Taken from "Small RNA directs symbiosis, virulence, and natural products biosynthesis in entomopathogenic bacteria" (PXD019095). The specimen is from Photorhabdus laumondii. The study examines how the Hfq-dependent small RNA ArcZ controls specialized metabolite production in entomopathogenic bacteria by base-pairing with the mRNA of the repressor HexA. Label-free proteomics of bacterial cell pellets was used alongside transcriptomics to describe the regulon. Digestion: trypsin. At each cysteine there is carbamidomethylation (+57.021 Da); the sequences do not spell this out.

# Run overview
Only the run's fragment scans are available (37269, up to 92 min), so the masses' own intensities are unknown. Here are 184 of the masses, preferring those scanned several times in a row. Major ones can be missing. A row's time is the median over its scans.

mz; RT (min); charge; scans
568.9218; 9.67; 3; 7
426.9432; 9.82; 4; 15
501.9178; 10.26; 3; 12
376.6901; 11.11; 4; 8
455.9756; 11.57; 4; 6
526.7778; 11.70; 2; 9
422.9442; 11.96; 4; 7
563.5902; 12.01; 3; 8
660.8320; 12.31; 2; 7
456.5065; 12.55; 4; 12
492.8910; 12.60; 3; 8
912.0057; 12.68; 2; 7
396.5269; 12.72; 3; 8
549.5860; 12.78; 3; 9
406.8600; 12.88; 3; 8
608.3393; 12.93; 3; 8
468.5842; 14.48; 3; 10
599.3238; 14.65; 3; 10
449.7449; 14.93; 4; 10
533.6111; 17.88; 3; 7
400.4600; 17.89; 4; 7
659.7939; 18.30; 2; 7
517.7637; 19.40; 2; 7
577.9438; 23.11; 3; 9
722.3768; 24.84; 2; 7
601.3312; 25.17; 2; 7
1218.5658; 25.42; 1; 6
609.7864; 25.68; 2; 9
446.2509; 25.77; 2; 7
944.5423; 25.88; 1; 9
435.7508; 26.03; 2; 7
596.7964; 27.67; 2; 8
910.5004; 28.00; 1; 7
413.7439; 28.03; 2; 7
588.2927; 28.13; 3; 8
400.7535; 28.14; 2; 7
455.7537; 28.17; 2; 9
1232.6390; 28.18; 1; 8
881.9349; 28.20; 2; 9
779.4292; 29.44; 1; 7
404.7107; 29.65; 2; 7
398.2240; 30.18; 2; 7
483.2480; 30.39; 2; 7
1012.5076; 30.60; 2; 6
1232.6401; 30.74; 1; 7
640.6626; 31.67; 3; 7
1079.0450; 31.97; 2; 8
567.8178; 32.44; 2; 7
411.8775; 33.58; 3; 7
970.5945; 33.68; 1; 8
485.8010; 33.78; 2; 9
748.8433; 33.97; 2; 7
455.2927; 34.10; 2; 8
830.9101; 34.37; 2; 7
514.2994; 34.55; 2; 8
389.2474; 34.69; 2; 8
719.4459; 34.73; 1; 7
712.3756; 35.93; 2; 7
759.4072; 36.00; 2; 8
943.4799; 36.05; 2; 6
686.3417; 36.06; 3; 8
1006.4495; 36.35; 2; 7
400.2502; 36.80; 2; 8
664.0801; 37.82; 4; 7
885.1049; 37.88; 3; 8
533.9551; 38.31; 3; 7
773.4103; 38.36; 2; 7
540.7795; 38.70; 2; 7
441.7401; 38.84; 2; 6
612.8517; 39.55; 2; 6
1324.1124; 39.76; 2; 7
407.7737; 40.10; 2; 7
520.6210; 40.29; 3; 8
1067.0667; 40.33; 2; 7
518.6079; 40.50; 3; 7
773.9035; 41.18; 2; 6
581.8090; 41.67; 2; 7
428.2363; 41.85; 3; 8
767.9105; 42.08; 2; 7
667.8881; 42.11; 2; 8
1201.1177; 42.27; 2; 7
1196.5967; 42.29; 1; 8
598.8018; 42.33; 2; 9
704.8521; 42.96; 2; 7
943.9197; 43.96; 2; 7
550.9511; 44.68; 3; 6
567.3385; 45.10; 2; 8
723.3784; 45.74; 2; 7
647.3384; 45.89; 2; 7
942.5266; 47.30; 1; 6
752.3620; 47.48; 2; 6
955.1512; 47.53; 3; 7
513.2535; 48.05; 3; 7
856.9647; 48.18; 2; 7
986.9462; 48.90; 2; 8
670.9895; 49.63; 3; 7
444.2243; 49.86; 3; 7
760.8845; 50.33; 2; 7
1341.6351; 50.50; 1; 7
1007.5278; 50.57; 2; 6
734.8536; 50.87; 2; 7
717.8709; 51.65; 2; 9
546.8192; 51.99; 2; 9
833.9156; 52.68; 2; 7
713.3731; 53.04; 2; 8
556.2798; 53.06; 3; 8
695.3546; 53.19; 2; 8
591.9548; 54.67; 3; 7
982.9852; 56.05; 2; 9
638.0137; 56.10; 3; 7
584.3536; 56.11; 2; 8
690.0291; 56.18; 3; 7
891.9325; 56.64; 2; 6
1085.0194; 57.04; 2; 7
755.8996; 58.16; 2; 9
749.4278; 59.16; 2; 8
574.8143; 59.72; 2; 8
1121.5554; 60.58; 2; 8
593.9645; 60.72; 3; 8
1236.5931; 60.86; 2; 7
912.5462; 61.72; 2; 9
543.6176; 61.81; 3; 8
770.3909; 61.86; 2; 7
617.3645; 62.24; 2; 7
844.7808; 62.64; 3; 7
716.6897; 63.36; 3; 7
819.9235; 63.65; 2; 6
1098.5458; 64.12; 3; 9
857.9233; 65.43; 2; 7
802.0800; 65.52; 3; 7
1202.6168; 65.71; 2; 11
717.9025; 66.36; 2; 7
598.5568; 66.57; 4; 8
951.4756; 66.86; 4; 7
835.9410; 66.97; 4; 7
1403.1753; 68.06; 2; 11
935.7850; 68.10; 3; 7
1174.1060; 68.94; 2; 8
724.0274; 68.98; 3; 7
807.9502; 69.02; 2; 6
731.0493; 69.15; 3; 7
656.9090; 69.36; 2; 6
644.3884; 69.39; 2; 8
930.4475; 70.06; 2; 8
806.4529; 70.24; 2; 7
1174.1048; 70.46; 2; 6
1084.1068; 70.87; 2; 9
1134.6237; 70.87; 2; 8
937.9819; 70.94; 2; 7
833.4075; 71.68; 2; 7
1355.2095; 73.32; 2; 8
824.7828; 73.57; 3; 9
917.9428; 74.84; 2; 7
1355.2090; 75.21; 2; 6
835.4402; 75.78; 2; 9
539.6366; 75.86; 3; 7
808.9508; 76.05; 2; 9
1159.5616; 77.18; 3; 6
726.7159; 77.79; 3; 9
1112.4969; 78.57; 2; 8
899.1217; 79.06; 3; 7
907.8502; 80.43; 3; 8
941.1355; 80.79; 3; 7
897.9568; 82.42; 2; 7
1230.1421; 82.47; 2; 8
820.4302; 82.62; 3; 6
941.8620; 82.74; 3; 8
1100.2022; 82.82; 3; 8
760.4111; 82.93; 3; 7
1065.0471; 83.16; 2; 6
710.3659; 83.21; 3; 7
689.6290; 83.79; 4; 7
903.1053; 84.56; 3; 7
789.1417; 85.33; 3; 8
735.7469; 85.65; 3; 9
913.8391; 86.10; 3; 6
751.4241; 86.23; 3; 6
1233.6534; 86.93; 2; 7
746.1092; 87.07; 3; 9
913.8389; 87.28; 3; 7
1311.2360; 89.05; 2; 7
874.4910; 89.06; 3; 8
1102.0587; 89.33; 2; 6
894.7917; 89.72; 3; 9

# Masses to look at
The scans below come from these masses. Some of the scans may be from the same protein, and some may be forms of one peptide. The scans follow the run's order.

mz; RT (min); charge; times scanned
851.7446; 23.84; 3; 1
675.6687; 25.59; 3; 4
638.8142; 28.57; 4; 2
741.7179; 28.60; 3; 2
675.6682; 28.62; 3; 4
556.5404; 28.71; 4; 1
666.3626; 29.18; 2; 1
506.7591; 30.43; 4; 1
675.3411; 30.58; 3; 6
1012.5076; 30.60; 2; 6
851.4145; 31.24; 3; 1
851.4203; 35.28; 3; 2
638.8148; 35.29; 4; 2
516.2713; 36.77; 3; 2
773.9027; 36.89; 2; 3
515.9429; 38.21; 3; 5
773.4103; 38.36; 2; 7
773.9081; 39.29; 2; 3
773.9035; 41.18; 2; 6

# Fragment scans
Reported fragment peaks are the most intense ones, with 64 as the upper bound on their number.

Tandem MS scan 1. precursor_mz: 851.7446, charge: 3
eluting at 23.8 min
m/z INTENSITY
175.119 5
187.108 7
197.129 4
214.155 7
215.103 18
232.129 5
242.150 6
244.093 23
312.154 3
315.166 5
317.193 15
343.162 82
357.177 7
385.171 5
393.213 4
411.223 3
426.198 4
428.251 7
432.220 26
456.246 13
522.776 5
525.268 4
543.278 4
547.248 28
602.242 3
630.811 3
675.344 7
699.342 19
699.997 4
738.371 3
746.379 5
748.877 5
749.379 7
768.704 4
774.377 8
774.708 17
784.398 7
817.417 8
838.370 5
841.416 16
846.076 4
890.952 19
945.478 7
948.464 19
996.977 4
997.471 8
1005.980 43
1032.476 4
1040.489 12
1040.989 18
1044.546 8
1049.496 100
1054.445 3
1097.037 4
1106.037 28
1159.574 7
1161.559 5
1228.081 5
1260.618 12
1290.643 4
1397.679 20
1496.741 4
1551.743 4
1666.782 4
Best match: VDQLSN[Deamidated]DVNAVHTDVQAAKDDAAR [secure, 99%]
From: Major outer membrane lipoprotein Lpp (lpp, Q7N3U8)
Assignments:
mz,ion
1049.496,y20++
343.162,b3
1005.980,y19++
547.248,y5
1106.037,y21++
432.220,y4
244.093,int(DQ)
1397.679,y13
890.952,y17++
699.342,y13++
948.464,y18++
215.103,b2
1040.989,y20-NH3++
841.416,y16++
317.193,y3
456.246,b4
1260.618,y12
817.417,y8
1044.546,y10
997.471,y19-NH3++
357.177,int(DQL)
784.398,y15++
214.155,int(QL-CO)
428.251,a4
1159.574,y11
675.344,y6
187.108,a2
945.478,y9
749.379,y14++ M+1
242.150,int(QL)
1161.559,y22-NH3++
746.379,y7
315.166,a3
748.877,y14++
175.119,y1
522.776,y10++
1496.741,y14
996.977,y19-H2O++
1097.037,y21-H2O++
846.076,prec-NH3+++
525.268,b5-H2O
543.278,b5
630.811,y12++

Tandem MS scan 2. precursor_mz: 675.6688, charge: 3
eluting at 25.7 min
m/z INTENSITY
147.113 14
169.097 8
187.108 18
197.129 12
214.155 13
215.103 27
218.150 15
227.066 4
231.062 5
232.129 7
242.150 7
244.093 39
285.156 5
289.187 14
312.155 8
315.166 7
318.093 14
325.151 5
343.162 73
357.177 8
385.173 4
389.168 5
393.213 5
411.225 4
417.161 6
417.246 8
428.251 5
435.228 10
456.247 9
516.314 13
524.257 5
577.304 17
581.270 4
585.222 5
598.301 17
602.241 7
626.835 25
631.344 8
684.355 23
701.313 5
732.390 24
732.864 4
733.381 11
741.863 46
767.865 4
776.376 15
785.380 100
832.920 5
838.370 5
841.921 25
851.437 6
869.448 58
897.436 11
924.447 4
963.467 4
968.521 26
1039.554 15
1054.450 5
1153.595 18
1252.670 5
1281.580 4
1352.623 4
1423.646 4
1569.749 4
Compared with scan 1, this peptide measures about 528.23 Da lighter. Shared peaks include that scan's b2, b3 and b4. Moved by the same mass: scan 1's y6 to 147.113 (y1 here), y7 to 218.150 (y2 here), y8 to 289.187 (y3 here), y9 to 417.246 (y4 here), y10 to 516.314 (y5 here).
Best match: VDQLSN[Deamidated]DVNAVHTDVQAAK [secure, 98%]
From: Major outer membrane lipoprotein Lpp (lpp, Q7N3U8)
Assignments:
mz,ion
785.380,y15++
343.162,b3
869.448,y8
741.863,y14++
244.093,int(DQ)
215.103,b2
968.521,y9
841.921,y16++
626.835,y12++
732.390,y7
684.355,y13++
187.108,a2
1153.595,y11
577.304,y11++
218.150,y2
1039.554,y10
776.376,y15-H2O++
147.113,y1
289.187,y3
318.093,int(SN[Deamidated]D)
516.314,y5
214.155,int(QL-CO)
733.381,y7 M+1
897.436,y17-NH3++
435.228,y8++
456.247,b4
357.177,int(DQL)
417.246,y4
631.344,y6
242.150,int(QL)
315.166,a3
851.437,y8-H2O
417.161,int(SN[Deamidated]DV)
428.251,a4
285.156,int(VNA)
1252.670,y12
231.062,int(N[Deamidated]D)
832.920,y16-H2O++
325.151,b3-H2O
1569.749,y15
963.467,y18++
732.864,y14-H2O++

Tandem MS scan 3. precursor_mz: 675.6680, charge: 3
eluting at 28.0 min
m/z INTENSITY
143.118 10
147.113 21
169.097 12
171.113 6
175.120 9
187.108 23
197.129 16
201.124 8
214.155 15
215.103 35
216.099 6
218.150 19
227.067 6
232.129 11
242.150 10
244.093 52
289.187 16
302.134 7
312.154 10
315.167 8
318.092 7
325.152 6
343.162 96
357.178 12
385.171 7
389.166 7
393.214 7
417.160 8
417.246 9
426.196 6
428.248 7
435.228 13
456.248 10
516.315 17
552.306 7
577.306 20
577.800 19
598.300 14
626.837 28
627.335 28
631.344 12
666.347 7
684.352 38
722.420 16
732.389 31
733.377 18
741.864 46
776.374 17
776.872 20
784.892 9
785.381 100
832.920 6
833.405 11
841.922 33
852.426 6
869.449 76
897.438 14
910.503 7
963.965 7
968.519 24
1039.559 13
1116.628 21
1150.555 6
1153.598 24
The same precursor as scan 2, but 2 min later. Shared peaks include scan 2's y10, y11, y11++, y12++, y13++, y14++, y15++ and y16++.
Best match: VDQLSN[Deamidated]DVNAVHTDVQAAK [probable, 95%]
From: Major outer membrane lipoprotein Lpp (lpp, Q7N3U8)
Assignments:
mz,ion
785.381,y15++
343.162,b3
869.449,y8
244.093,int(DQ)
741.864,y14++
684.352,y13++
215.103,b2
841.922,y16++
732.389,y7
627.335,y12++ M+1
626.837,y12++
968.519,y9
1153.598,y11
187.108,a2
147.113,y1
577.306,y11++
776.872,y15-NH3++
218.150,y2
577.800,y11++ M+1
776.374,y15-H2O++
516.315,y5
289.187,y3
214.155,int(QL-CO)
897.438,y17-NH3++
1039.559,y10
435.228,y8++
631.344,y6
357.178,int(DQL)
833.405,y16-NH3++
456.248,b4
143.118,int(AV-CO)
242.150,int(QL)
417.246,y4
201.124,y2-NH3
315.167,a3
417.160,int(SN[Deamidated]DV)
428.248,a4
318.092,int(SN[Deamidated]D)
832.920,y16-H2O++
325.152,b3-H2O
171.113,int(AV)
216.099,int(DQ-CO)
852.426,y8-NH3

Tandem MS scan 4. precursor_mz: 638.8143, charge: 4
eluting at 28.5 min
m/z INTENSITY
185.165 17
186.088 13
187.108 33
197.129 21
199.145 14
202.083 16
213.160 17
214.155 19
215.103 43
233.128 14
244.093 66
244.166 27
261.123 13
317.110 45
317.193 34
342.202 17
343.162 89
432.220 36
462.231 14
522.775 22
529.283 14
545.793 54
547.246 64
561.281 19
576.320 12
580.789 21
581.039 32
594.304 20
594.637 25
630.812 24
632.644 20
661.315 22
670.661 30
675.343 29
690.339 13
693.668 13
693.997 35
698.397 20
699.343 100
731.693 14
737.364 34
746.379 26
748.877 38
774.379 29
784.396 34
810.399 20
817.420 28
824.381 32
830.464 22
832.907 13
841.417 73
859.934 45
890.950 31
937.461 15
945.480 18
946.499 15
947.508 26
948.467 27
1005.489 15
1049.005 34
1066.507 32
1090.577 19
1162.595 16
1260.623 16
Against scan 1, the neutral mass is about 0.98 Da lighter. The peaks in common include that scan's y12, y12++, y13++, y14++, y15++, y16++, y17++ and y18++. Shifted by that mass, divided by the ion's charge: that scan's y19++ to 1005.489, y20++ to 1049.005.
Best match: VDQLSNDVNAVHTDVQAAKDDAAR [secure, 99%]
From: Major outer membrane lipoprotein Lpp (lpp, Q7N3U8)
Assignments:
mz,ion
699.343,y13++
343.162,b3
841.417,y16++
244.093,int(DQ)
547.246,y5
317.110,int(SND)
215.103,b2
748.877,y14++
432.220,y4
737.364,y21+++
317.193,y3
784.396,y15++
1049.005,y20++
187.108,a2
890.950,y17++
670.661,y19+++
675.343,y6
817.420,y8
948.467,y18++
746.379,y7
594.637,y17+++ M+1
630.812,y12++
522.775,y10++
594.304,y17+++
632.644,y18+++
561.281,y16+++
945.480,y9
202.083,int(SN)
1260.623,y12
1005.489,y19++
946.499,y9 M+1
832.907,y16-NH3++
690.339,y13-H2O++
186.088,int(NA)

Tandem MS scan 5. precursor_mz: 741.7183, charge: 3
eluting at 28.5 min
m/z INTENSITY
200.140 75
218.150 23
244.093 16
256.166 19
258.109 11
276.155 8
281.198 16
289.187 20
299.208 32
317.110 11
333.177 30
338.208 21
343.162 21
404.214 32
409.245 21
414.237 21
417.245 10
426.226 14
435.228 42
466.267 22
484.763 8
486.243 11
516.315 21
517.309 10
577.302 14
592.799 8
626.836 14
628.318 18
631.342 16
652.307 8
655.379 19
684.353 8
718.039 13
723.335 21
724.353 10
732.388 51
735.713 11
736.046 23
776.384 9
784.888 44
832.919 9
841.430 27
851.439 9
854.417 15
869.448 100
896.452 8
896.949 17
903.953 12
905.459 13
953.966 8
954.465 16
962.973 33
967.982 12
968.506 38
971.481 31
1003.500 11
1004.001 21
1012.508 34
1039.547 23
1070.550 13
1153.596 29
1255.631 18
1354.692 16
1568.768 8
Relative to scan 2, this peptide measures about 198.15 Da heavier. Recurring here: that scan's y7, y8, y8++, y10, y11, y11++, y12++ and y13++.
Best match: AKVDQLSNDVNAVHTDVQAAK [secure, 99%]
From: Major outer membrane lipoprotein Lpp (lpp, Q7N3U8)
Assignments:
mz,ion
869.448,y8
200.140,b2
732.388,y7
784.888,y15++
435.228,y8++
1012.508,y19++
962.973,y18++
299.208,b3
971.481,b9
1153.596,y11
841.430,y16++
736.046,prec-NH3+++
218.150,y2
1039.547,y10
414.237,b4
1004.001,y19-NH3++
516.315,y5
343.162,int(VDQ)
289.187,y3
655.379,b6
628.318,b12++
1255.631,b12
896.949,y17-NH3++
631.342,y6
244.093,int(DQ)
1354.692,b13
281.198,b3-H2O
954.465,y18-H2O++ M+1
854.417,b16++
626.836,y12++
577.302,y11++
426.226,y8-H2O++
718.039,y20+++
905.459,y17++
1070.550,b10
903.953,b17++
967.982,b18++
1003.500,b19++
735.713,prec-H2O+++
486.243,b9++
317.110,int(SND)
417.245,y4
851.439,y8-H2O
832.919,y16-NH3++
953.966,y18-H2O++
1568.768,y15
592.799,b11++
484.763,y9++
896.452,y17-H2O++
684.353,y13++

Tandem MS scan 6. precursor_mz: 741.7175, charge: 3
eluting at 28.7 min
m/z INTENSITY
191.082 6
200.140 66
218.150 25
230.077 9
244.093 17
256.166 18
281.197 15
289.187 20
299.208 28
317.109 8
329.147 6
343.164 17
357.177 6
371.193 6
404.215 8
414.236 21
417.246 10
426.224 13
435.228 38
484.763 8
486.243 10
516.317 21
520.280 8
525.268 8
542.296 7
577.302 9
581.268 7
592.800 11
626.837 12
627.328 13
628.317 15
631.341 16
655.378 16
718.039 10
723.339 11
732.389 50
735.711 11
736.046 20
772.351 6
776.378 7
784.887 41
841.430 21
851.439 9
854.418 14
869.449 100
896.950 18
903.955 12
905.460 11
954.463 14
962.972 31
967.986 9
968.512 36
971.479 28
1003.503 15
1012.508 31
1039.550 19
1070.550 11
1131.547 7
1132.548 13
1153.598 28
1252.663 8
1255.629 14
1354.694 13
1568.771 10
The same precursor as scan 5 and at about the same time. The peaks in common include that scan's y12++, y15, y15++, y16++, y17++, y18++, y19++ and y20+++.
Best match: AKVDQLSNDVNAVHTDVQAAK [secure, 99%]
From: Major outer membrane lipoprotein Lpp (lpp, Q7N3U8)
Assignments:
mz,ion
869.449,y8
200.140,b2
732.389,y7
784.887,y15++
435.228,y8++
968.512,y9
962.972,y18++
1012.508,y19++
1153.598,y11
971.479,b9
299.208,b3
218.150,y2
841.430,y16++
516.317,y5
414.236,b4
289.187,y3
736.046,prec-NH3+++
1039.550,y10
896.950,y17-NH3++
343.164,int(VDQ)
244.093,int(DQ)
631.341,y6
655.378,b6
628.317,b12++
281.197,b3-H2O
1003.503,b19++
1255.629,b12
854.418,b16++
1354.694,b13
426.224,y8-H2O++
903.955,b17++
626.837,y12++
735.711,prec-H2O+++
905.460,y17++
1070.550,b10
592.800,b11++
1568.771,y15
486.243,b9++
417.246,y4
718.039,y20+++
967.986,b18++
577.302,y11++
230.077,int(ND)
851.439,y8-H2O
484.763,y9++
317.109,int(SND)
525.268,b5-NH3
520.280,y10++
1252.663,y12
776.378,y15-NH3++
542.296,b5
329.147,int(NDV)
357.177,int(DQL)

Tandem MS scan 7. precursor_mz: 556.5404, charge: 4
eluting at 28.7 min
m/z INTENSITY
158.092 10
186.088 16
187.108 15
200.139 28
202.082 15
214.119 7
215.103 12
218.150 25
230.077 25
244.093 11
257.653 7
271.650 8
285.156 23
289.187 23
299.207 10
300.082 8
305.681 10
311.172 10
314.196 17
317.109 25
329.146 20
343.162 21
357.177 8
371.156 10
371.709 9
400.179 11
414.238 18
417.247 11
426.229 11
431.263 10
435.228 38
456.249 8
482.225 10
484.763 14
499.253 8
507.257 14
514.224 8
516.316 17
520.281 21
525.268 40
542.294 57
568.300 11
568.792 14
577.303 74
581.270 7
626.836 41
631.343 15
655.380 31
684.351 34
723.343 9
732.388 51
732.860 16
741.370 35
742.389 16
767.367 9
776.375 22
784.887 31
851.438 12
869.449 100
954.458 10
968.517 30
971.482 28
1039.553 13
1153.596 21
The same neutral mass as scan 5, at another charge and at about the same time. The peaks in common include scan 5's y8++, y9++, y10, y11, y11++, y12++, y13++ and y15++.
Best match: AKVDQLSNDVNAVHTDVQAAK [secure, 99%]
From: Major outer membrane lipoprotein Lpp (lpp, Q7N3U8)
Assignments:
mz,ion
869.449,y8
577.303,y11++
542.294,b5
732.388,y7
626.836,y12++
525.268,b5-NH3
435.228,y8++
741.370,y14++
684.351,y13++
655.380,b6
784.887,y15++
968.517,y9
971.482,b9
200.139,b2
317.109,int(SND)
218.150,y2
230.077,int(ND)
285.156,int(VNA)
289.187,y3
776.375,y15-NH3++
343.162,int(VDQ)
1153.596,y11
520.281,y10++
329.146,int(NDV)
414.238,b4
516.316,y5
732.860,y14-NH3++
186.088,int(NA)
202.082,int(SN)
187.108,int(VD-CO)
631.343,y6
568.792,y11-NH3++
484.763,y9++
1039.553,y10
851.438,y8-H2O
215.103,int(VD)
244.093,int(DQ)
568.300,y11-H2O++
400.179,int(DVNA)
417.247,y4
954.458,b9-NH3
299.207,b3
158.092,int(NA-CO)
371.709,b7++
456.249,int(VDQL)
357.177,int(DQL)
271.650,b5++
214.119,int(VN)

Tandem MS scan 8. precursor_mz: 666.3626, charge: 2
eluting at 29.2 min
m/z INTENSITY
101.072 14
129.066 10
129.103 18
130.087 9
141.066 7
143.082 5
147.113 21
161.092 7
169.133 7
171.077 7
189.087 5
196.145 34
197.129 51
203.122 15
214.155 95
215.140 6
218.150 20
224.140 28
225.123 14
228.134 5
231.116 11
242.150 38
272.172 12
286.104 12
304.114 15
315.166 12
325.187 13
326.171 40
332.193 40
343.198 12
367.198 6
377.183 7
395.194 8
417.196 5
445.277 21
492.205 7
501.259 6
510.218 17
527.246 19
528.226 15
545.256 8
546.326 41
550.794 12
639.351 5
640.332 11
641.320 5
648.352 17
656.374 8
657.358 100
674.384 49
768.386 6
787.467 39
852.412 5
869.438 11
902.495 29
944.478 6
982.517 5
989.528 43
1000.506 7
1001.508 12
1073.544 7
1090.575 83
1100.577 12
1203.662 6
Best match: QLTSDIQTLNAK [secure, 99%]
From: Major outer membrane lipoprotein Lpp (lpp, Q7N3U8)
Assignments:
mz,ion
657.358,prec-H2O++
214.155,a2
1090.575,y10
197.129,int(LT-H2O)
674.384,y6
989.528,y9
546.326,y5
332.193,y3
326.171,b3-NH3
787.467,y7
242.150,b2
902.495,y8
224.140,b2-H2O
445.277,y4
147.113,y1
218.150,y2
527.246,b5-H2O
129.103,y1-H2O
304.114,int(TSD)
528.226,b5-NH3
225.123,b2-NH3
101.072,a1
325.187,b3-H2O
315.166,y3-NH3
343.198,b3
286.104,int(TSD-H2O)
640.332,b6-H2O
869.438,b8-H2O
130.087,y1-NH3
656.374,y6-H2O
545.256,b5
161.092,int(TS-CO)
171.077,int(TS-H2O)
1073.544,y10-NH3
768.386,b7-H2O
215.140,int(LT)
1203.662,y11
641.320,b6-NH3
417.196,int(LTSD)
228.134,int(LN)
982.517,b9-H2O
189.087,int(TS)

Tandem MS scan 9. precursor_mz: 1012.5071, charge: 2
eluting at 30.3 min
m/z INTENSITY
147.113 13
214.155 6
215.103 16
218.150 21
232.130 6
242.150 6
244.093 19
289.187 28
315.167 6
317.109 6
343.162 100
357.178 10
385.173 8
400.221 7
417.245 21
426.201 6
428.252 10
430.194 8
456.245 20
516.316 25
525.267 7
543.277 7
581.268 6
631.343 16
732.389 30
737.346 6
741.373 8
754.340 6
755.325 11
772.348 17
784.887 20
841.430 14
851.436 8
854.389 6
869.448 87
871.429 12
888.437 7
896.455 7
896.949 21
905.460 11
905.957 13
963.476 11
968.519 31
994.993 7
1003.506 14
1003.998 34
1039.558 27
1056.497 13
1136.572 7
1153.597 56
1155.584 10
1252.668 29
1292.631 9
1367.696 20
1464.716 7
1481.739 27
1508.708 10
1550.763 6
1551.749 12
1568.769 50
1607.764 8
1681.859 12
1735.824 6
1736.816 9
Against scan 3, the neutral mass is about 0.98 Da lighter. Shared peaks include that scan's y4, y5, y6, y7, y8, y9, y10 and y11. Moved by the same mass, divided by the ion's charge: that scan's y14++ to 741.373, y15++ to 784.887, y16++ to 841.430.
Best match: VDQLSNDVNAVHTDVQAAK [secure, 99%]
From: Major outer membrane lipoprotein Lpp (lpp, Q7N3U8)
Assignments:
mz,ion
343.162,b3
869.448,y8
1153.597,y11
1568.769,y15
1003.998,prec-NH3++
968.519,y9
732.389,y7
1252.668,y12
289.187,y3
1039.558,y10
1481.739,y14
516.316,y5
896.949,y17-NH3++
218.150,y2
417.245,y4
1367.696,y13
456.245,b4
784.887,y15++
244.093,int(DQ)
772.348,b7
631.343,y6
215.103,b2
1003.506,prec-H2O++
841.430,y16++
905.957,y17++ M+1
147.113,y1
1056.497,b10
1551.749,y15-NH3
1681.859,y16
755.325,b7-NH3
905.460,y17++
1508.708,b14
428.252,a4
357.178,int(DQL)
1736.816,b16 M+1
1292.631,b12
851.436,y8-H2O
430.194,int(LSND)
1607.764,b15
741.373,y14++
1136.572,y11-NH3
543.277,b5
1464.716,y14-NH3
400.221,y4-NH3
525.267,b5-H2O
896.455,y17-H2O++
315.167,a3
1735.824,b16
242.150,int(QL)
214.155,int(QL-CO)
754.340,b7-H2O
1550.763,y15-H2O
317.109,int(SND)
854.389,b8-NH3

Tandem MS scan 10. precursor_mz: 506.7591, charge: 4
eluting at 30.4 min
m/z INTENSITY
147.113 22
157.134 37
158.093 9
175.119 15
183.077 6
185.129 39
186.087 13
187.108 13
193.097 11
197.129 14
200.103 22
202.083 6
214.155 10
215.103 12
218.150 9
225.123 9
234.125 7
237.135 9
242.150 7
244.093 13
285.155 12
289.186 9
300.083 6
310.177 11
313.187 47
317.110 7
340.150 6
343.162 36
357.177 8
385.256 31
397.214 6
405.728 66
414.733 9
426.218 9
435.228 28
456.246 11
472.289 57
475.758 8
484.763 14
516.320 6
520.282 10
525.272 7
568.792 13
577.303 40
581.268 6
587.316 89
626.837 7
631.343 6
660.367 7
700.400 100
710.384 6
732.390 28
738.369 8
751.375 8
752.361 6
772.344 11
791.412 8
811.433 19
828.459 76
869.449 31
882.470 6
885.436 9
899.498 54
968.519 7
The same neutral mass as scan 9, in a different charge state and at about the same time. The peaks in common include that scan's y1, y2, y3, y5, y6, y7, y8 and y9.
Best match: VDQLSNDVNAVHTDVQAAK [secure, 99%]
From: Major outer membrane lipoprotein Lpp (lpp, Q7N3U8)
Assignments:
mz,ion
577.303,y11++
343.162,b3
869.449,y8
435.228,y8++
732.390,y7
147.113,y1
484.763,y9++
568.792,y11-NH3++
187.108,a2
215.103,b2
285.155,int(VNA)
772.344,b7
456.246,b4
520.282,y10++
218.150,y2
289.186,y3
426.218,y8-H2O++
475.758,y9-H2O++
357.177,int(DQL)
626.837,y12++
317.110,int(SND)
968.519,y9
525.272,b5-H2O
631.343,y6
516.320,y5
Probably mixed in: IAQLDSPLR, 2+, precursor 506.79. Ions: y1 175.119, b2 185.129, b3 313.187, y3 385.256, y4 472.289, y5 587.316, y6 700.400, y7 828.459, y8 899.498

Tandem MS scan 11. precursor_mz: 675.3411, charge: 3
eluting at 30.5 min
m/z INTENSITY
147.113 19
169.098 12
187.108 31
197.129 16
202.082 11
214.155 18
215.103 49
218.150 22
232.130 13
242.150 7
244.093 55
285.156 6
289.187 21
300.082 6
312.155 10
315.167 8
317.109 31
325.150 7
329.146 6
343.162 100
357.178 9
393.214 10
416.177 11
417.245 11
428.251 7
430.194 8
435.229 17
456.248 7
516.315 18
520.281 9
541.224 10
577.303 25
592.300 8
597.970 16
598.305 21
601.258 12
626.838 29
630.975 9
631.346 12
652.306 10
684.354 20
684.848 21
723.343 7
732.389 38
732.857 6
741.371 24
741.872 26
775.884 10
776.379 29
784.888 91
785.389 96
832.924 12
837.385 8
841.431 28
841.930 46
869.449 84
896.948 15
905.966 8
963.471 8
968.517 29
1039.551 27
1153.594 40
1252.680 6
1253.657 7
Same neutral mass as scan 9, in a different charge state and at about the same time. Shared peaks include that scan's y7, y8, y9, y10, y11, y14++, y15++ and y16++.
Best match: VDQLSNDVNAVHTDVQAAK [secure, 99%]
From: Major outer membrane lipoprotein Lpp (lpp, Q7N3U8)
Assignments:
mz,ion
343.162,b3
785.389,y15++ M+1
784.888,y15++
869.449,y8
244.093,int(DQ)
215.103,b2
841.930,y16++ M+1
1153.594,y11
732.389,y7
187.108,a2
317.109,int(SND)
626.838,y12++
776.379,y15-NH3++
968.517,y9
841.431,y16++
1039.551,y10
741.872,y14++ M+1
577.303,y11++
741.371,y14++
218.150,y2
684.848,y13++ M+1
289.187,y3
684.354,y13++
147.113,y1
214.155,int(QL-CO)
516.315,y5
435.229,y8++
896.948,y17-NH3++
832.924,y16-NH3++
631.346,y6
202.082,int(SN)
416.177,int(SNDV)
417.245,y4
775.884,y15-H2O++
357.178,int(DQL)
520.281,y10++
430.194,int(LSND)
315.167,a3
242.150,int(QL)
456.248,b4
428.251,a4
325.150,b3-H2O
285.156,int(VNA)
329.146,int(NDV)
732.857,y14-NH3++

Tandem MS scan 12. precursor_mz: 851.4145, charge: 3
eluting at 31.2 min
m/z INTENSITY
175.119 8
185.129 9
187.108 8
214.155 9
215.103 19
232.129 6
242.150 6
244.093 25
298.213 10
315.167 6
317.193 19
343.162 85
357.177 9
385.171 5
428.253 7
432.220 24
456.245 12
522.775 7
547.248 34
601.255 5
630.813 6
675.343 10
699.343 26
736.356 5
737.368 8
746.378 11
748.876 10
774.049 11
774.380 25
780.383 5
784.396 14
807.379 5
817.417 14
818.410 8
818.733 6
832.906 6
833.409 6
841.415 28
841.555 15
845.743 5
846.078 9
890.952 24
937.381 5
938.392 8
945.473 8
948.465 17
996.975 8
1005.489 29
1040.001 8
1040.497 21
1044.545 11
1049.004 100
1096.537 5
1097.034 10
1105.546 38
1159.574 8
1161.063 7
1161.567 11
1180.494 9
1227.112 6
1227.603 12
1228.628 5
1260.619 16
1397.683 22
The same neutral mass as scan 4, in a different charge state, but 3 min later. Shared peaks include that scan's y14++, y15++, y16++, y17++, y18++, y19++, y20++ and y21+++.
Best match: VDQLSNDVNAVHTDVQAAKDDAAR [secure, 99%]
From: Major outer membrane lipoprotein Lpp (lpp, Q7N3U8)
Assignments:
mz,ion
1049.004,y20++
343.162,b3
1105.546,y21++
547.248,y5
1005.489,y19++
841.415,y16++
699.343,y13++
244.093,int(DQ)
890.952,y17++
432.220,y4
1397.683,y13
1040.497,y20-NH3++
215.103,b2
317.193,y3
948.465,y18++
1260.619,y12
784.396,y15++
817.417,y8
456.245,b4
746.378,y7
1161.567,y22-NH3++ M+1
1044.545,y10
1097.034,y21-NH3++
675.343,y6
748.876,y14++
846.078,prec-NH3+++ M+1
357.177,int(DQL)
214.155,int(QL-CO)
945.473,y9
175.119,y1
1040.001,y20-H2O++
1159.574,y11
818.410,y8 M+1
996.975,y19-NH3++
737.368,y21+++
187.108,a2
522.775,y10++
1161.063,y22-NH3++
428.253,a4
833.409,y16-NH3++ M+1
630.813,y12++
242.150,int(QL)
832.906,y16-NH3++
315.167,a3
1096.537,y21-H2O++
845.743,prec-NH3+++

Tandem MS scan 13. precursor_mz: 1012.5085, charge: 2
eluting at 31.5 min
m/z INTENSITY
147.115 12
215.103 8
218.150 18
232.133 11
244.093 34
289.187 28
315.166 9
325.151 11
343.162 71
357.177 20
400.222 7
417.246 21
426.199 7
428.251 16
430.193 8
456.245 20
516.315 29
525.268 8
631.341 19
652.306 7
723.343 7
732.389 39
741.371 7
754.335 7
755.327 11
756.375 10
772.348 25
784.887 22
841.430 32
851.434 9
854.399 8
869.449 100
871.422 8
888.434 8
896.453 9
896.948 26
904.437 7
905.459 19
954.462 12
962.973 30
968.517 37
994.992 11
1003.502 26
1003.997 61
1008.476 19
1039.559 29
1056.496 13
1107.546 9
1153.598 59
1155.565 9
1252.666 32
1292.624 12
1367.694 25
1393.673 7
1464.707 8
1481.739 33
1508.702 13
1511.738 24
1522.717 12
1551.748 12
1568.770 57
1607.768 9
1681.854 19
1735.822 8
Same neutral mass as scan 11, in a different charge state. The peaks in common include that scan's y7, y8, y9, y10, y11, y14++, y15++ and y16++.
Best match: VDQLSNDVNAVHTDVQAAK [secure, 99%]
From: Major outer membrane lipoprotein Lpp (lpp, Q7N3U8)
Assignments:
mz,ion
869.449,y8
343.162,b3
1003.997,prec-NH3++
1153.598,y11
1568.770,y15
732.389,y7
968.517,y9
244.093,int(DQ)
1481.739,y14
841.430,y16++
1252.666,y12
962.973,y18++
516.315,y5
1039.559,y10
289.187,y3
896.948,y17-NH3++
1003.502,prec-H2O++
1367.694,y13
772.348,b7
784.887,y15++
417.246,y4
456.245,b4
357.177,int(DQL)
905.459,y17++
631.341,y6
1681.854,y16
218.150,y2
428.251,a4
1056.496,b10
1508.702,b14
954.462,y18-NH3++
1292.624,b12
147.115,y1
1551.748,y15-NH3
325.151,b3-H2O
755.327,b7-NH3
1607.768,b15
315.166,a3
896.453,y17-H2O++
1155.565,b11
851.434,y8-H2O
871.422,b8
525.268,b5-H2O
215.103,b2
1735.822,b16
1464.707,y14-NH3
430.193,int(LSND)
1393.673,b13
741.371,y14++
400.222,y4-NH3
754.335,b7-H2O

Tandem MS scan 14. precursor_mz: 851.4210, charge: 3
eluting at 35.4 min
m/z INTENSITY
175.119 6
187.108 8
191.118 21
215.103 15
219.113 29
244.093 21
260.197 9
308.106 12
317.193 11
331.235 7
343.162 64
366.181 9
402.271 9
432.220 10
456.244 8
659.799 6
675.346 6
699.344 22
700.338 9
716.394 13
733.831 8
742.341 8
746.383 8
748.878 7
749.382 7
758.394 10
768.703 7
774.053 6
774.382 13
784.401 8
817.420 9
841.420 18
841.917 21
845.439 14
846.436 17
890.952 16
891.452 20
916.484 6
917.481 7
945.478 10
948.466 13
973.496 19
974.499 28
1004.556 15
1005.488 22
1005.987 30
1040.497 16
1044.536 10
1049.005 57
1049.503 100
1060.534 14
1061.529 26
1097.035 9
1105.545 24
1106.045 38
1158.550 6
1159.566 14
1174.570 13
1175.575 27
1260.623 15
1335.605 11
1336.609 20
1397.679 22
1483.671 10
The same neutral mass as scan 4, at another charge, but 7 min later. Recurring here: that scan's y13++, y14++, y15++, y16++, y17++, y18++, y19++ and y20++.
Best match: VDQLSNDVNAVHTDVQAAKDDAAR [secure, 99%]
From: Major outer membrane lipoprotein Lpp (lpp, Q7N3U8)
Assignments:
mz,ion
1049.503,y20++ M+1
343.162,b3
1049.005,y20++
1106.045,y21++ M+1
1005.987,y19++ M+1
1105.545,y21++
1397.679,y13
699.344,y13++
1005.488,y19++
841.917,y16++ M+1
244.093,int(DQ)
891.452,y17++ M+1
841.420,y16++
1040.497,y20-NH3++
890.952,y17++
215.103,b2
1260.623,y12
1159.566,y11
948.466,y18++
317.193,y3
1044.536,y10
432.220,y4
945.478,y9
1097.035,y21-NH3++
817.420,y8
456.244,b4
746.383,y7
784.401,y15++
187.108,a2
749.382,y14++ M+1
748.878,y14++
175.119,y1
675.346,y6
Probably mixed in: AFFCNSGAEANEAALK, 2+, precursor 850.39. Ions: b2 219.113, y2 260.197, y3 331.235, b3 366.181, y4 402.271, y7 716.394, y8 845.439, y9 916.484, y10 973.496, y11 1060.534, y12 1174.570

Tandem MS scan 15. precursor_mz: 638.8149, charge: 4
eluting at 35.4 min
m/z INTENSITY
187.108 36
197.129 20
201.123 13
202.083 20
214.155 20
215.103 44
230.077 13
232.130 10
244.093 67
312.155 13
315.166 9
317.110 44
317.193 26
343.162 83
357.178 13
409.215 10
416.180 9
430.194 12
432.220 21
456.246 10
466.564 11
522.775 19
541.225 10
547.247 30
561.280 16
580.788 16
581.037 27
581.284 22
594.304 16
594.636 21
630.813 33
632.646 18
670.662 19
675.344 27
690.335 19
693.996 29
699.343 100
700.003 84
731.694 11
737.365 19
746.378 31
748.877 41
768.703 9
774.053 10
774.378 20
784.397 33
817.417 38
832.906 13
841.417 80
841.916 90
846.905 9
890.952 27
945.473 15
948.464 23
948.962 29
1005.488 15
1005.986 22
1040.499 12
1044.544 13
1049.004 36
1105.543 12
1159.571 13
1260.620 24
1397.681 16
Same precursor as scan 4, but 7 min later. Recurring here: scan 4's y17++, y17+++, y18++, y18+++, y19++, y19+++, y20++ and y21+++.
Best match: VDQLSNDVNAVHTDVQAAKDDAAR [secure, 99%]
From: Major outer membrane lipoprotein Lpp (lpp, Q7N3U8)
Assignments:
mz,ion
699.343,y13++
841.916,y16++ M+1
343.162,b3
841.417,y16++
244.093,int(DQ)
215.103,b2
317.110,int(SND)
748.877,y14++
817.417,y8
1049.004,y20++
187.108,a2
784.397,y15++
630.813,y12++
746.378,y7
547.247,y5
948.962,y18++ M+1
890.952,y17++
675.344,y6
317.193,y3
1260.620,y12
948.464,y18++
1005.986,y19++ M+1
594.636,y17+++ M+1
432.220,y4
202.083,int(SN)
737.365,y21+++
670.662,y19+++
522.775,y10++
690.335,y13-H2O++
632.646,y18+++
1397.681,y13
561.280,y16+++
594.304,y17+++
945.473,y9
1005.488,y19++
1159.571,y11
1044.544,y10
357.178,int(DQL)
201.123,int(LS)
230.077,int(ND)
832.906,y16-NH3++
1040.499,y20-NH3++
1105.543,y21++
430.194,int(LSND)
466.564,y13+++
456.246,b4
409.215,y8++
315.166,a3
416.180,int(SNDV)

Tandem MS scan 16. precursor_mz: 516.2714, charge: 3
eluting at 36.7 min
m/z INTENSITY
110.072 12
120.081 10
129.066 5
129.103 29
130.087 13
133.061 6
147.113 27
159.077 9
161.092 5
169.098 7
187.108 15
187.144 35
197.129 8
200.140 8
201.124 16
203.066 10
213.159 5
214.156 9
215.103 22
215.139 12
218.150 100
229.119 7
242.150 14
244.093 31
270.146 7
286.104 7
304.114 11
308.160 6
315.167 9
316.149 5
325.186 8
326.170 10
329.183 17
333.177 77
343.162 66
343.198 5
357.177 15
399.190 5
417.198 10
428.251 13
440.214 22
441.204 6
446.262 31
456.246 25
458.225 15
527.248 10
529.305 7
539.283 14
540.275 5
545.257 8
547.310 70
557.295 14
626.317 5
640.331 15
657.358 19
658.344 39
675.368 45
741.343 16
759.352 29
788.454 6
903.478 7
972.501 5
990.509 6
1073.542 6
Best match: VDQLTSDIQTLN[Deamidated]AK [secure, 99%]
From: Major outer membrane lipoprotein Lpp (lpp, Q7N3U8)
Assignments:
mz,ion
218.150,y2
333.177,y3
547.310,y5
343.162,b3
675.368,y6
658.344,y6-NH3
187.144,int(LT-CO)
446.262,y4
244.093,int(DQ)
129.103,y1-H2O
759.352,b7
147.113,y1
456.246,b4
215.103,b2
657.358,y6-H2O
329.183,y6-H2O++
201.124,y2-NH3
741.343,b7-H2O
458.225,int(DQLT)
187.108,a2
357.177,int(DQL)
539.283,b5-H2O
557.295,b5
242.150,int(QL)
428.251,y4-H2O
130.087,y1-NH3
215.139,int(LT)
304.114,int(TSD)
417.198,int(LTSD)
203.066,int(SD)
214.156,int(QL-CO)
315.167,a3
325.186,int(QLT-H2O)
197.129,int(LT-H2O)
200.140,y2-H2O
529.305,a5
286.104,int(TSD-H2O)
229.119,int(DI)
903.478,y8
990.509,y9
788.454,y7
1073.542,y10-H2O
316.149,y3-NH3
972.501,y9-H2O
343.198,int(QLT)
626.317,b6-H2O

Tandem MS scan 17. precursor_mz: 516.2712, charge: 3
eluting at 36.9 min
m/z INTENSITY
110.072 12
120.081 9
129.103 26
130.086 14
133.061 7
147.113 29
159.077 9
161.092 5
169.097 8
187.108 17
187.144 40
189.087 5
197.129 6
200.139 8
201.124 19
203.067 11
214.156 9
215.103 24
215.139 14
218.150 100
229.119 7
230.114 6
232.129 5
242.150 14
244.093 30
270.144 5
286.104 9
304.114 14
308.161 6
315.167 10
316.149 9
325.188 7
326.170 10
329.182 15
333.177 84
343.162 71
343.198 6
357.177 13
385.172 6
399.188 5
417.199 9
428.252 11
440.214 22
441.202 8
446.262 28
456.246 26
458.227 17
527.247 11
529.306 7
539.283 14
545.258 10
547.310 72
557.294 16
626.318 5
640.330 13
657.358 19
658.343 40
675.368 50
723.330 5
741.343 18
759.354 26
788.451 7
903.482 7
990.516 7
Same precursor as scan 16 and at about the same time. Shared peaks include scan 16's y2, y3, y4, y5, y6, y7, y8 and y9.
Best match: VDQLTSDIQTLN[Deamidated]AK [secure, 99%]
From: Major outer membrane lipoprotein Lpp (lpp, Q7N3U8)
Assignments:
mz,ion
218.150,y2
333.177,y3
547.310,y5
343.162,b3
675.368,y6
187.144,int(LT-CO)
658.343,y6-NH3
244.093,int(DQ)
147.113,y1
446.262,y4
759.354,b7
456.246,b4
129.103,y1-H2O
215.103,b2
657.358,y6-H2O
201.124,y2-NH3
741.343,b7-H2O
458.227,int(DQLT)
187.108,a2
557.294,b5
329.182,y6-H2O++
539.283,b5-H2O
304.114,int(TSD)
242.150,int(QL)
130.086,y1-NH3
215.139,int(LT)
357.177,int(DQL)
203.067,int(SD)
428.252,y4-H2O
315.167,a3
286.104,int(TSD-H2O)
417.199,int(LTSD)
316.149,y3-NH3
214.156,int(QL-CO)
200.139,y2-H2O
788.451,y7
529.306,a5
229.119,int(DI)
325.188,int(QLT-H2O)
990.516,y9
903.482,y8
197.129,int(LT-H2O)
343.198,int(QLT)
230.114,int(QT)
161.092,int(TS-CO)
626.318,b6-H2O
189.087,int(TS)

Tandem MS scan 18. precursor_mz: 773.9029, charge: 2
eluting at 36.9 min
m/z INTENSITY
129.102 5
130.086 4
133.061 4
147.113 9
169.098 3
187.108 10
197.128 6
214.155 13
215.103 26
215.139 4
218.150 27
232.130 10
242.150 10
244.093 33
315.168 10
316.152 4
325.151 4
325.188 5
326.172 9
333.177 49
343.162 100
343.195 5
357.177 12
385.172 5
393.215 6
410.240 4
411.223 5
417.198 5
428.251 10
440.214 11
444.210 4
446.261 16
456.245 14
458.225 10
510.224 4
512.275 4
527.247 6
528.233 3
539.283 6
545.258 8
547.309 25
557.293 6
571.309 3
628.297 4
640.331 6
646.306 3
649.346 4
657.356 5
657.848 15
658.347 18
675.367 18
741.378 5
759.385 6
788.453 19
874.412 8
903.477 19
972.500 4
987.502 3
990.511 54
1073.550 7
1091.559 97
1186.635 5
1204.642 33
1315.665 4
The same neutral mass as scan 17, in a different charge state and at about the same time. Recurring here: scan 17's y2, y3, y4, y5, y6, y7, y8 and y9.
Best match: VDQLTSDIQTLN[Deamidated]AK [secure, 99%]
From: Major outer membrane lipoprotein Lpp (lpp, Q7N3U8)
Assignments:
mz,ion
343.162,b3
1091.559,y10
990.511,y9
333.177,y3
244.093,int(DQ)
1204.642,y11
218.150,y2
215.103,b2
547.309,y5
903.477,y8
788.453,y7
658.347,y6-NH3
675.367,y6
446.261,y4
657.848,y12-H2O++
456.245,b4
214.155,int(QL-CO)
357.177,int(DQL)
242.150,int(QL)
428.251,y4-H2O
187.108,a2
458.225,int(DQLT)
315.168,a3
147.113,y1
1073.550,y10-H2O
539.283,b5-H2O
197.128,int(LT-H2O)
557.293,b5
417.198,int(LTSD)
129.102,y1-H2O
343.195,int(QLT)
325.188,int(QLT-H2O)
657.356,y6-H2O
1186.635,y11-H2O
1315.665,y12-NH3
325.151,b3-H2O
215.139,int(LT)
972.500,y9-H2O
444.210,int(SDIQ)
316.152,y3-NH3
130.086,y1-NH3

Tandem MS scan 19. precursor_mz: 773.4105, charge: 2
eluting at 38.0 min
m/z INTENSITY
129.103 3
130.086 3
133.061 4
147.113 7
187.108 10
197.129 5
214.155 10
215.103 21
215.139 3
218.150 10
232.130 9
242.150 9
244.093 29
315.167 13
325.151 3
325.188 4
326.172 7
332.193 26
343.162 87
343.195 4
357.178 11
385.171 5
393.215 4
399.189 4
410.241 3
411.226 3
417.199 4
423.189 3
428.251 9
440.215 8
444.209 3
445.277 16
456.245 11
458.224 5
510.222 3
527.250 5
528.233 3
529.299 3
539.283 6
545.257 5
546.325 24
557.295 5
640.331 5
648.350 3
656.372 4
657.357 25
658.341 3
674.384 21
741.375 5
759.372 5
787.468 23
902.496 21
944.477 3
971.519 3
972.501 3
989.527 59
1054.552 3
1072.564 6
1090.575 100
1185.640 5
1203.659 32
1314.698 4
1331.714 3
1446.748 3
Relative to scan 18, the neutral mass is about 0.98 Da lighter. Recurring here: that scan's b2, b3, b4, b5, y1 and y2. Shifted by that mass: that scan's y3 to 332.193, y4 to 445.277, y5 to 546.325, y6 to 674.384, y7 to 787.468.
Best match: VDQLTSDIQTLNAK [secure, 99%]
From: Major outer membrane lipoprotein Lpp (lpp, Q7N3U8)
Assignments:
mz,ion
1090.575,y10
343.162,b3
989.527,y9
1203.659,y11
244.093,int(DQ)
332.193,y3
657.357,y6-NH3
546.325,y5
787.468,y7
215.103,b2
902.496,y8
674.384,y6
445.277,y4
315.167,a3
357.178,int(DQL)
456.245,b4
214.155,int(QL-CO)
218.150,y2
187.108,a2
242.150,int(QL)
428.251,y4-NH3
147.113,y1
1072.564,y10-H2O
539.283,b5-H2O
458.224,int(DQLT)
1185.640,y11-H2O
197.129,int(LT-H2O)
557.295,b5
325.188,int(QLT-H2O)
1314.698,y12-NH3
343.195,int(QLT)
417.199,int(LTSD)
656.372,y6-H2O
129.103,y1-H2O
1446.748,y13
215.139,int(LT)
1331.714,y12
444.209,int(SDIQ)
325.151,b3-H2O
971.519,y9-H2O
130.086,y1-NH3
972.501,y9-NH3
529.299,y5-NH3

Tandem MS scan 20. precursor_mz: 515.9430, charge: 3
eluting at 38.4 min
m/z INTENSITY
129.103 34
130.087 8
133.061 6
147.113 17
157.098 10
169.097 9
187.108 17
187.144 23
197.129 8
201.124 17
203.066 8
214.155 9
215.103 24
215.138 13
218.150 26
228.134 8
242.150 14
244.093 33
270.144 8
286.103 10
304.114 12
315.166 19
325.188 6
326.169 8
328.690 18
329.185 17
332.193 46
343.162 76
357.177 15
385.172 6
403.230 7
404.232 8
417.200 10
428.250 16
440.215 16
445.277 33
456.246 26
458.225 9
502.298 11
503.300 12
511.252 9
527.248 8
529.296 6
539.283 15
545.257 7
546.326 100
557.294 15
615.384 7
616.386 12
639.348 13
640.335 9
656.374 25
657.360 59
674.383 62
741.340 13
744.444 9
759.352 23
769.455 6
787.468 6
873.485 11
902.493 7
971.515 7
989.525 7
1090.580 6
The same neutral mass as scan 19, in a different charge state and at about the same time. Shared peaks include scan 19's y3, y4, y5, y6, y7, y8, y9 and y10.
Best match: VDQLTSDIQTLNAK [secure, 99%]
From: Major outer membrane lipoprotein Lpp (lpp, Q7N3U8)
Assignments:
mz,ion
546.326,y5
343.162,b3
674.383,y6
657.360,y6-NH3
332.193,y3
129.103,y1-H2O
445.277,y4
244.093,int(DQ)
456.246,b4
218.150,y2
656.374,y6-H2O
215.103,b2
187.144,int(LT-CO)
759.352,b7
315.166,a3
328.690,y6-H2O++
201.124,y2-NH3
147.113,y1
187.108,a2
329.185,y6-NH3++
428.250,y4-NH3
539.283,b5-H2O
357.177,int(DQL)
557.294,b5
242.150,int(QL)
741.340,b7-H2O
215.138,int(LT)
304.114,int(TSD)
417.200,int(LTSD)
286.103,int(TSD-H2O)
214.155,int(QL-CO)
458.225,int(DQLT)
203.066,int(SD)
197.129,int(LT-H2O)
228.134,int(LN)
130.087,y1-NH3
902.493,y8
989.525,y9
971.515,y9-H2O
769.455,y7-H2O
529.296,y5-NH3
1090.580,y10
787.468,y7

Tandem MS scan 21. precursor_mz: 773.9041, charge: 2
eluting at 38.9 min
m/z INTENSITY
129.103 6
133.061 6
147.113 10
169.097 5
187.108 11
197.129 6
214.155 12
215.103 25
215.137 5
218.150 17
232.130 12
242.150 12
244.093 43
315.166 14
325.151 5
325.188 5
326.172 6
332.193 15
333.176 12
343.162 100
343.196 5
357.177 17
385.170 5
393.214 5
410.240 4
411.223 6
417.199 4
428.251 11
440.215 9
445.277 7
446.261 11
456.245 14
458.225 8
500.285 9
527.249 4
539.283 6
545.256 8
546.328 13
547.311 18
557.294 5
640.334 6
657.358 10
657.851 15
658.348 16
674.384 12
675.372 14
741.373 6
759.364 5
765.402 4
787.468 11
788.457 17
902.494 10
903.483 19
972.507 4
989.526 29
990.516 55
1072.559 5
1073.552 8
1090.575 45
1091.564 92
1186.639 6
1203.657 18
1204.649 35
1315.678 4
The same neutral mass as scan 16, at another charge, but 2 min later. The peaks in common include scan 16's y2, y3, y4, y5, y6, y7, y8 and y9.
Best match: VDQLTSDIQTLN[Deamidated]AK [favoured, 80%] / VDQLTSDIQ[Deamidated]TLNAK [outside chance, 15%]
The peaks do not settle the modification site.
From: Major outer membrane lipoprotein Lpp (lpp, Q7N3U8)
Assignments (top candidate):
mz,ion
343.162,b3
1091.564,y10
990.516,y9
244.093,int(DQ)
1204.649,y11
215.103,b2
903.483,y8
547.311,y5
788.457,y7
218.150,y2
357.177,int(DQL)
658.348,y6-NH3
657.851,y12-H2O++
456.245,b4
315.166,a3
675.372,y6
214.155,int(QL-CO)
333.176,y3
242.150,int(QL)
428.251,y4-H2O
446.261,y4
187.108,a2
657.358,y6-H2O
147.113,y1
458.225,int(DQLT)
1073.552,y10-H2O
539.283,b5-H2O
129.103,y1-H2O
197.129,int(LT-H2O)
1186.639,y11-H2O
557.294,b5
325.151,b3-H2O
325.188,int(QLT-H2O)
759.364,b7
343.196,int(QLT)
215.137,int(LT)
1315.678,y12-NH3
765.402,prec-NH3++
417.199,int(LTSD)
972.507,y9-H2O

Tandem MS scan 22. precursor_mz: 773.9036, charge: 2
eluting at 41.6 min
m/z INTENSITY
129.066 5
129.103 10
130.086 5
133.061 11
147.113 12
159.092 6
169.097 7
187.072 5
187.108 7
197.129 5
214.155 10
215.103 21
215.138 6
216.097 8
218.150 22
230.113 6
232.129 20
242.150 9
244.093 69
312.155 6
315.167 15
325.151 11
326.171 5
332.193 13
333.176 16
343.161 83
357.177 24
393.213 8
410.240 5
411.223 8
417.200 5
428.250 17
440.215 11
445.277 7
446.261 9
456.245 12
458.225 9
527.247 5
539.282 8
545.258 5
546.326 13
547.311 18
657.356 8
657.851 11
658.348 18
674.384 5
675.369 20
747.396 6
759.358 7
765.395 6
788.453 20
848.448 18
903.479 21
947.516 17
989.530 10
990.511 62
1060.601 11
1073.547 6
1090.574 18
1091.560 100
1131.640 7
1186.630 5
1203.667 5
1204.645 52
The same neutral mass as scan 16, at another charge, but 5 min later. The peaks in common include that scan's y2, y3, y4, y5, y6, y7, y8 and y9.
Best match: VDQLTSDIQTLN[Deamidated]AK [favoured, 75%] / VDQLTSDIQ[Deamidated]TLNAK [outside chance, 15%]
The peaks do not settle the modification site.
From: Major outer membrane lipoprotein Lpp (lpp, Q7N3U8)
Assignments (top candidate):
mz,ion
1091.560,y10
343.161,b3
244.093,int(DQ)
990.511,y9
1204.645,y11
357.177,int(DQL)
218.150,y2
215.103,b2
903.479,y8
788.453,y7
675.369,y6
547.311,y5
658.348,y6-NH3
428.250,y4-H2O
333.176,y3
315.167,a3
147.113,y1
456.245,b4
657.851,y12-H2O++
325.151,b3-H2O
129.103,y1-H2O
214.155,int(QL-CO)
446.261,y4
242.150,int(QL)
458.225,int(DQLT)
539.282,b5-H2O
216.097,int(DQ-CO)
657.356,y6-H2O
759.358,b7
187.108,a2
765.395,prec-NH3++
230.113,int(QT)
215.138,int(LT)
1073.547,y10-H2O
1186.630,y11-H2O
197.129,int(LT-H2O)
187.072,int(N[Deamidated]A)
130.086,y1-NH3
417.200,int(LTSD)

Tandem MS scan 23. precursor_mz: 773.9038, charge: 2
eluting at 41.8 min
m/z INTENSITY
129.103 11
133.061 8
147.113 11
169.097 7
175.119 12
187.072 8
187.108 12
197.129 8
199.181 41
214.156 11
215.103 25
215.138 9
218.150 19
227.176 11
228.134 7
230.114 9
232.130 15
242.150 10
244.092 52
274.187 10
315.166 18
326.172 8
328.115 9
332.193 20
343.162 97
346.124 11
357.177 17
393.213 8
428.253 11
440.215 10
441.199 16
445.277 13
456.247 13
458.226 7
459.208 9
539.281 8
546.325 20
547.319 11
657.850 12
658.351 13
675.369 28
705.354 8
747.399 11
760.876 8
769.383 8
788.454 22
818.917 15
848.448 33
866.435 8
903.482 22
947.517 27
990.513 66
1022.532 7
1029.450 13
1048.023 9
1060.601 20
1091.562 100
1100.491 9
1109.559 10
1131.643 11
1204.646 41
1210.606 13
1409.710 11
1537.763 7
The same neutral mass as scan 16, in a different charge state, but 5 min later. A modification may sit on another residue here, which would move the fragments between the two sites. Recurring here: scan 16's b3, b4, y1, y2, y6, y7, y8 and y9.
Best match: VDQLTSDIQ[Deamidated]TLNAK [secure, 98%]
From: Major outer membrane lipoprotein Lpp (lpp, Q7N3U8)
Assignments:
mz,ion
1091.562,y10
343.162,b3
990.513,y9
244.092,int(DQ)
1204.646,y11
675.369,y6
215.103,b2
903.482,y8
788.454,y7
546.325,y5
332.193,y3
218.150,y2
315.166,a3
357.177,int(DQL)
456.247,b4
658.351,y12-H2O++ M+1
445.277,y4
657.850,y12-H2O++
187.108,a2
214.156,int(QL-CO)
547.319,y5 M+1
428.253,y4-NH3
129.103,y1-H2O
147.113,y1
242.150,int(QL)
459.208,int(DIQ[Deamidated]T)
215.138,int(LT)
539.281,b5-H2O
197.129,int(LT-H2O)
458.226,int(DQLT)
228.134,int(LN)

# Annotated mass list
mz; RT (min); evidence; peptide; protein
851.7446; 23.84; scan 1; VDQLSN[Deamidated]DVNAVHTDVQAAKDDAAR; lpp
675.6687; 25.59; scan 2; VDQLSN[Deamidated]DVNAVHTDVQAAK; lpp
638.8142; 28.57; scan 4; VDQLSNDVNAVHTDVQAAKDDAAR; lpp
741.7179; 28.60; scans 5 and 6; AKVDQLSNDVNAVHTDVQAAK; lpp
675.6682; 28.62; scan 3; VDQLSN[Deamidated]DVNAVHTDVQAAK; lpp
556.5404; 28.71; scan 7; AKVDQLSNDVNAVHTDVQAAK; lpp
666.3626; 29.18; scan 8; QLTSDIQTLNAK; lpp
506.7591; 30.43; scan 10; VDQLSNDVNAVHTDVQAAK; lpp
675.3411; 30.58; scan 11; VDQLSNDVNAVHTDVQAAK; lpp
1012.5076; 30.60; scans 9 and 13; VDQLSNDVNAVHTDVQAAK; lpp
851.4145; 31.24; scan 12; VDQLSNDVNAVHTDVQAAKDDAAR; lpp
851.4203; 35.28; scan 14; VDQLSNDVNAVHTDVQAAKDDAAR; lpp
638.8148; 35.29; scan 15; VDQLSNDVNAVHTDVQAAKDDAAR; lpp
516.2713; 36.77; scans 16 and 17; VDQLTSDIQTLN[Deamidated]AK; lpp
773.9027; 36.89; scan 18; VDQLTSDIQTLN[Deamidated]AK; lpp
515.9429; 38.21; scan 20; VDQLTSDIQTLNAK; lpp
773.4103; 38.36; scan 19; VDQLTSDIQTLNAK; lpp
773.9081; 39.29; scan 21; VDQLTSDIQTLN[Deamidated]AK (site uncertain); lpp
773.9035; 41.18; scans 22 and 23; VDQLTSDIQ[Deamidated]TLNAK; lpp

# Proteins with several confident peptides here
- Scans 1, 2, 3, 4, 5, 6, 7, 8, 9, 10, 11, 12, 13, 14, 15, 16, 17, 18, 19, 20, 21, 22 and 23: 5 peptides of Major outer membrane lipoprotein Lpp (lpp, Q7N3U8). These scans cover residues 27-64 of its 78 residues.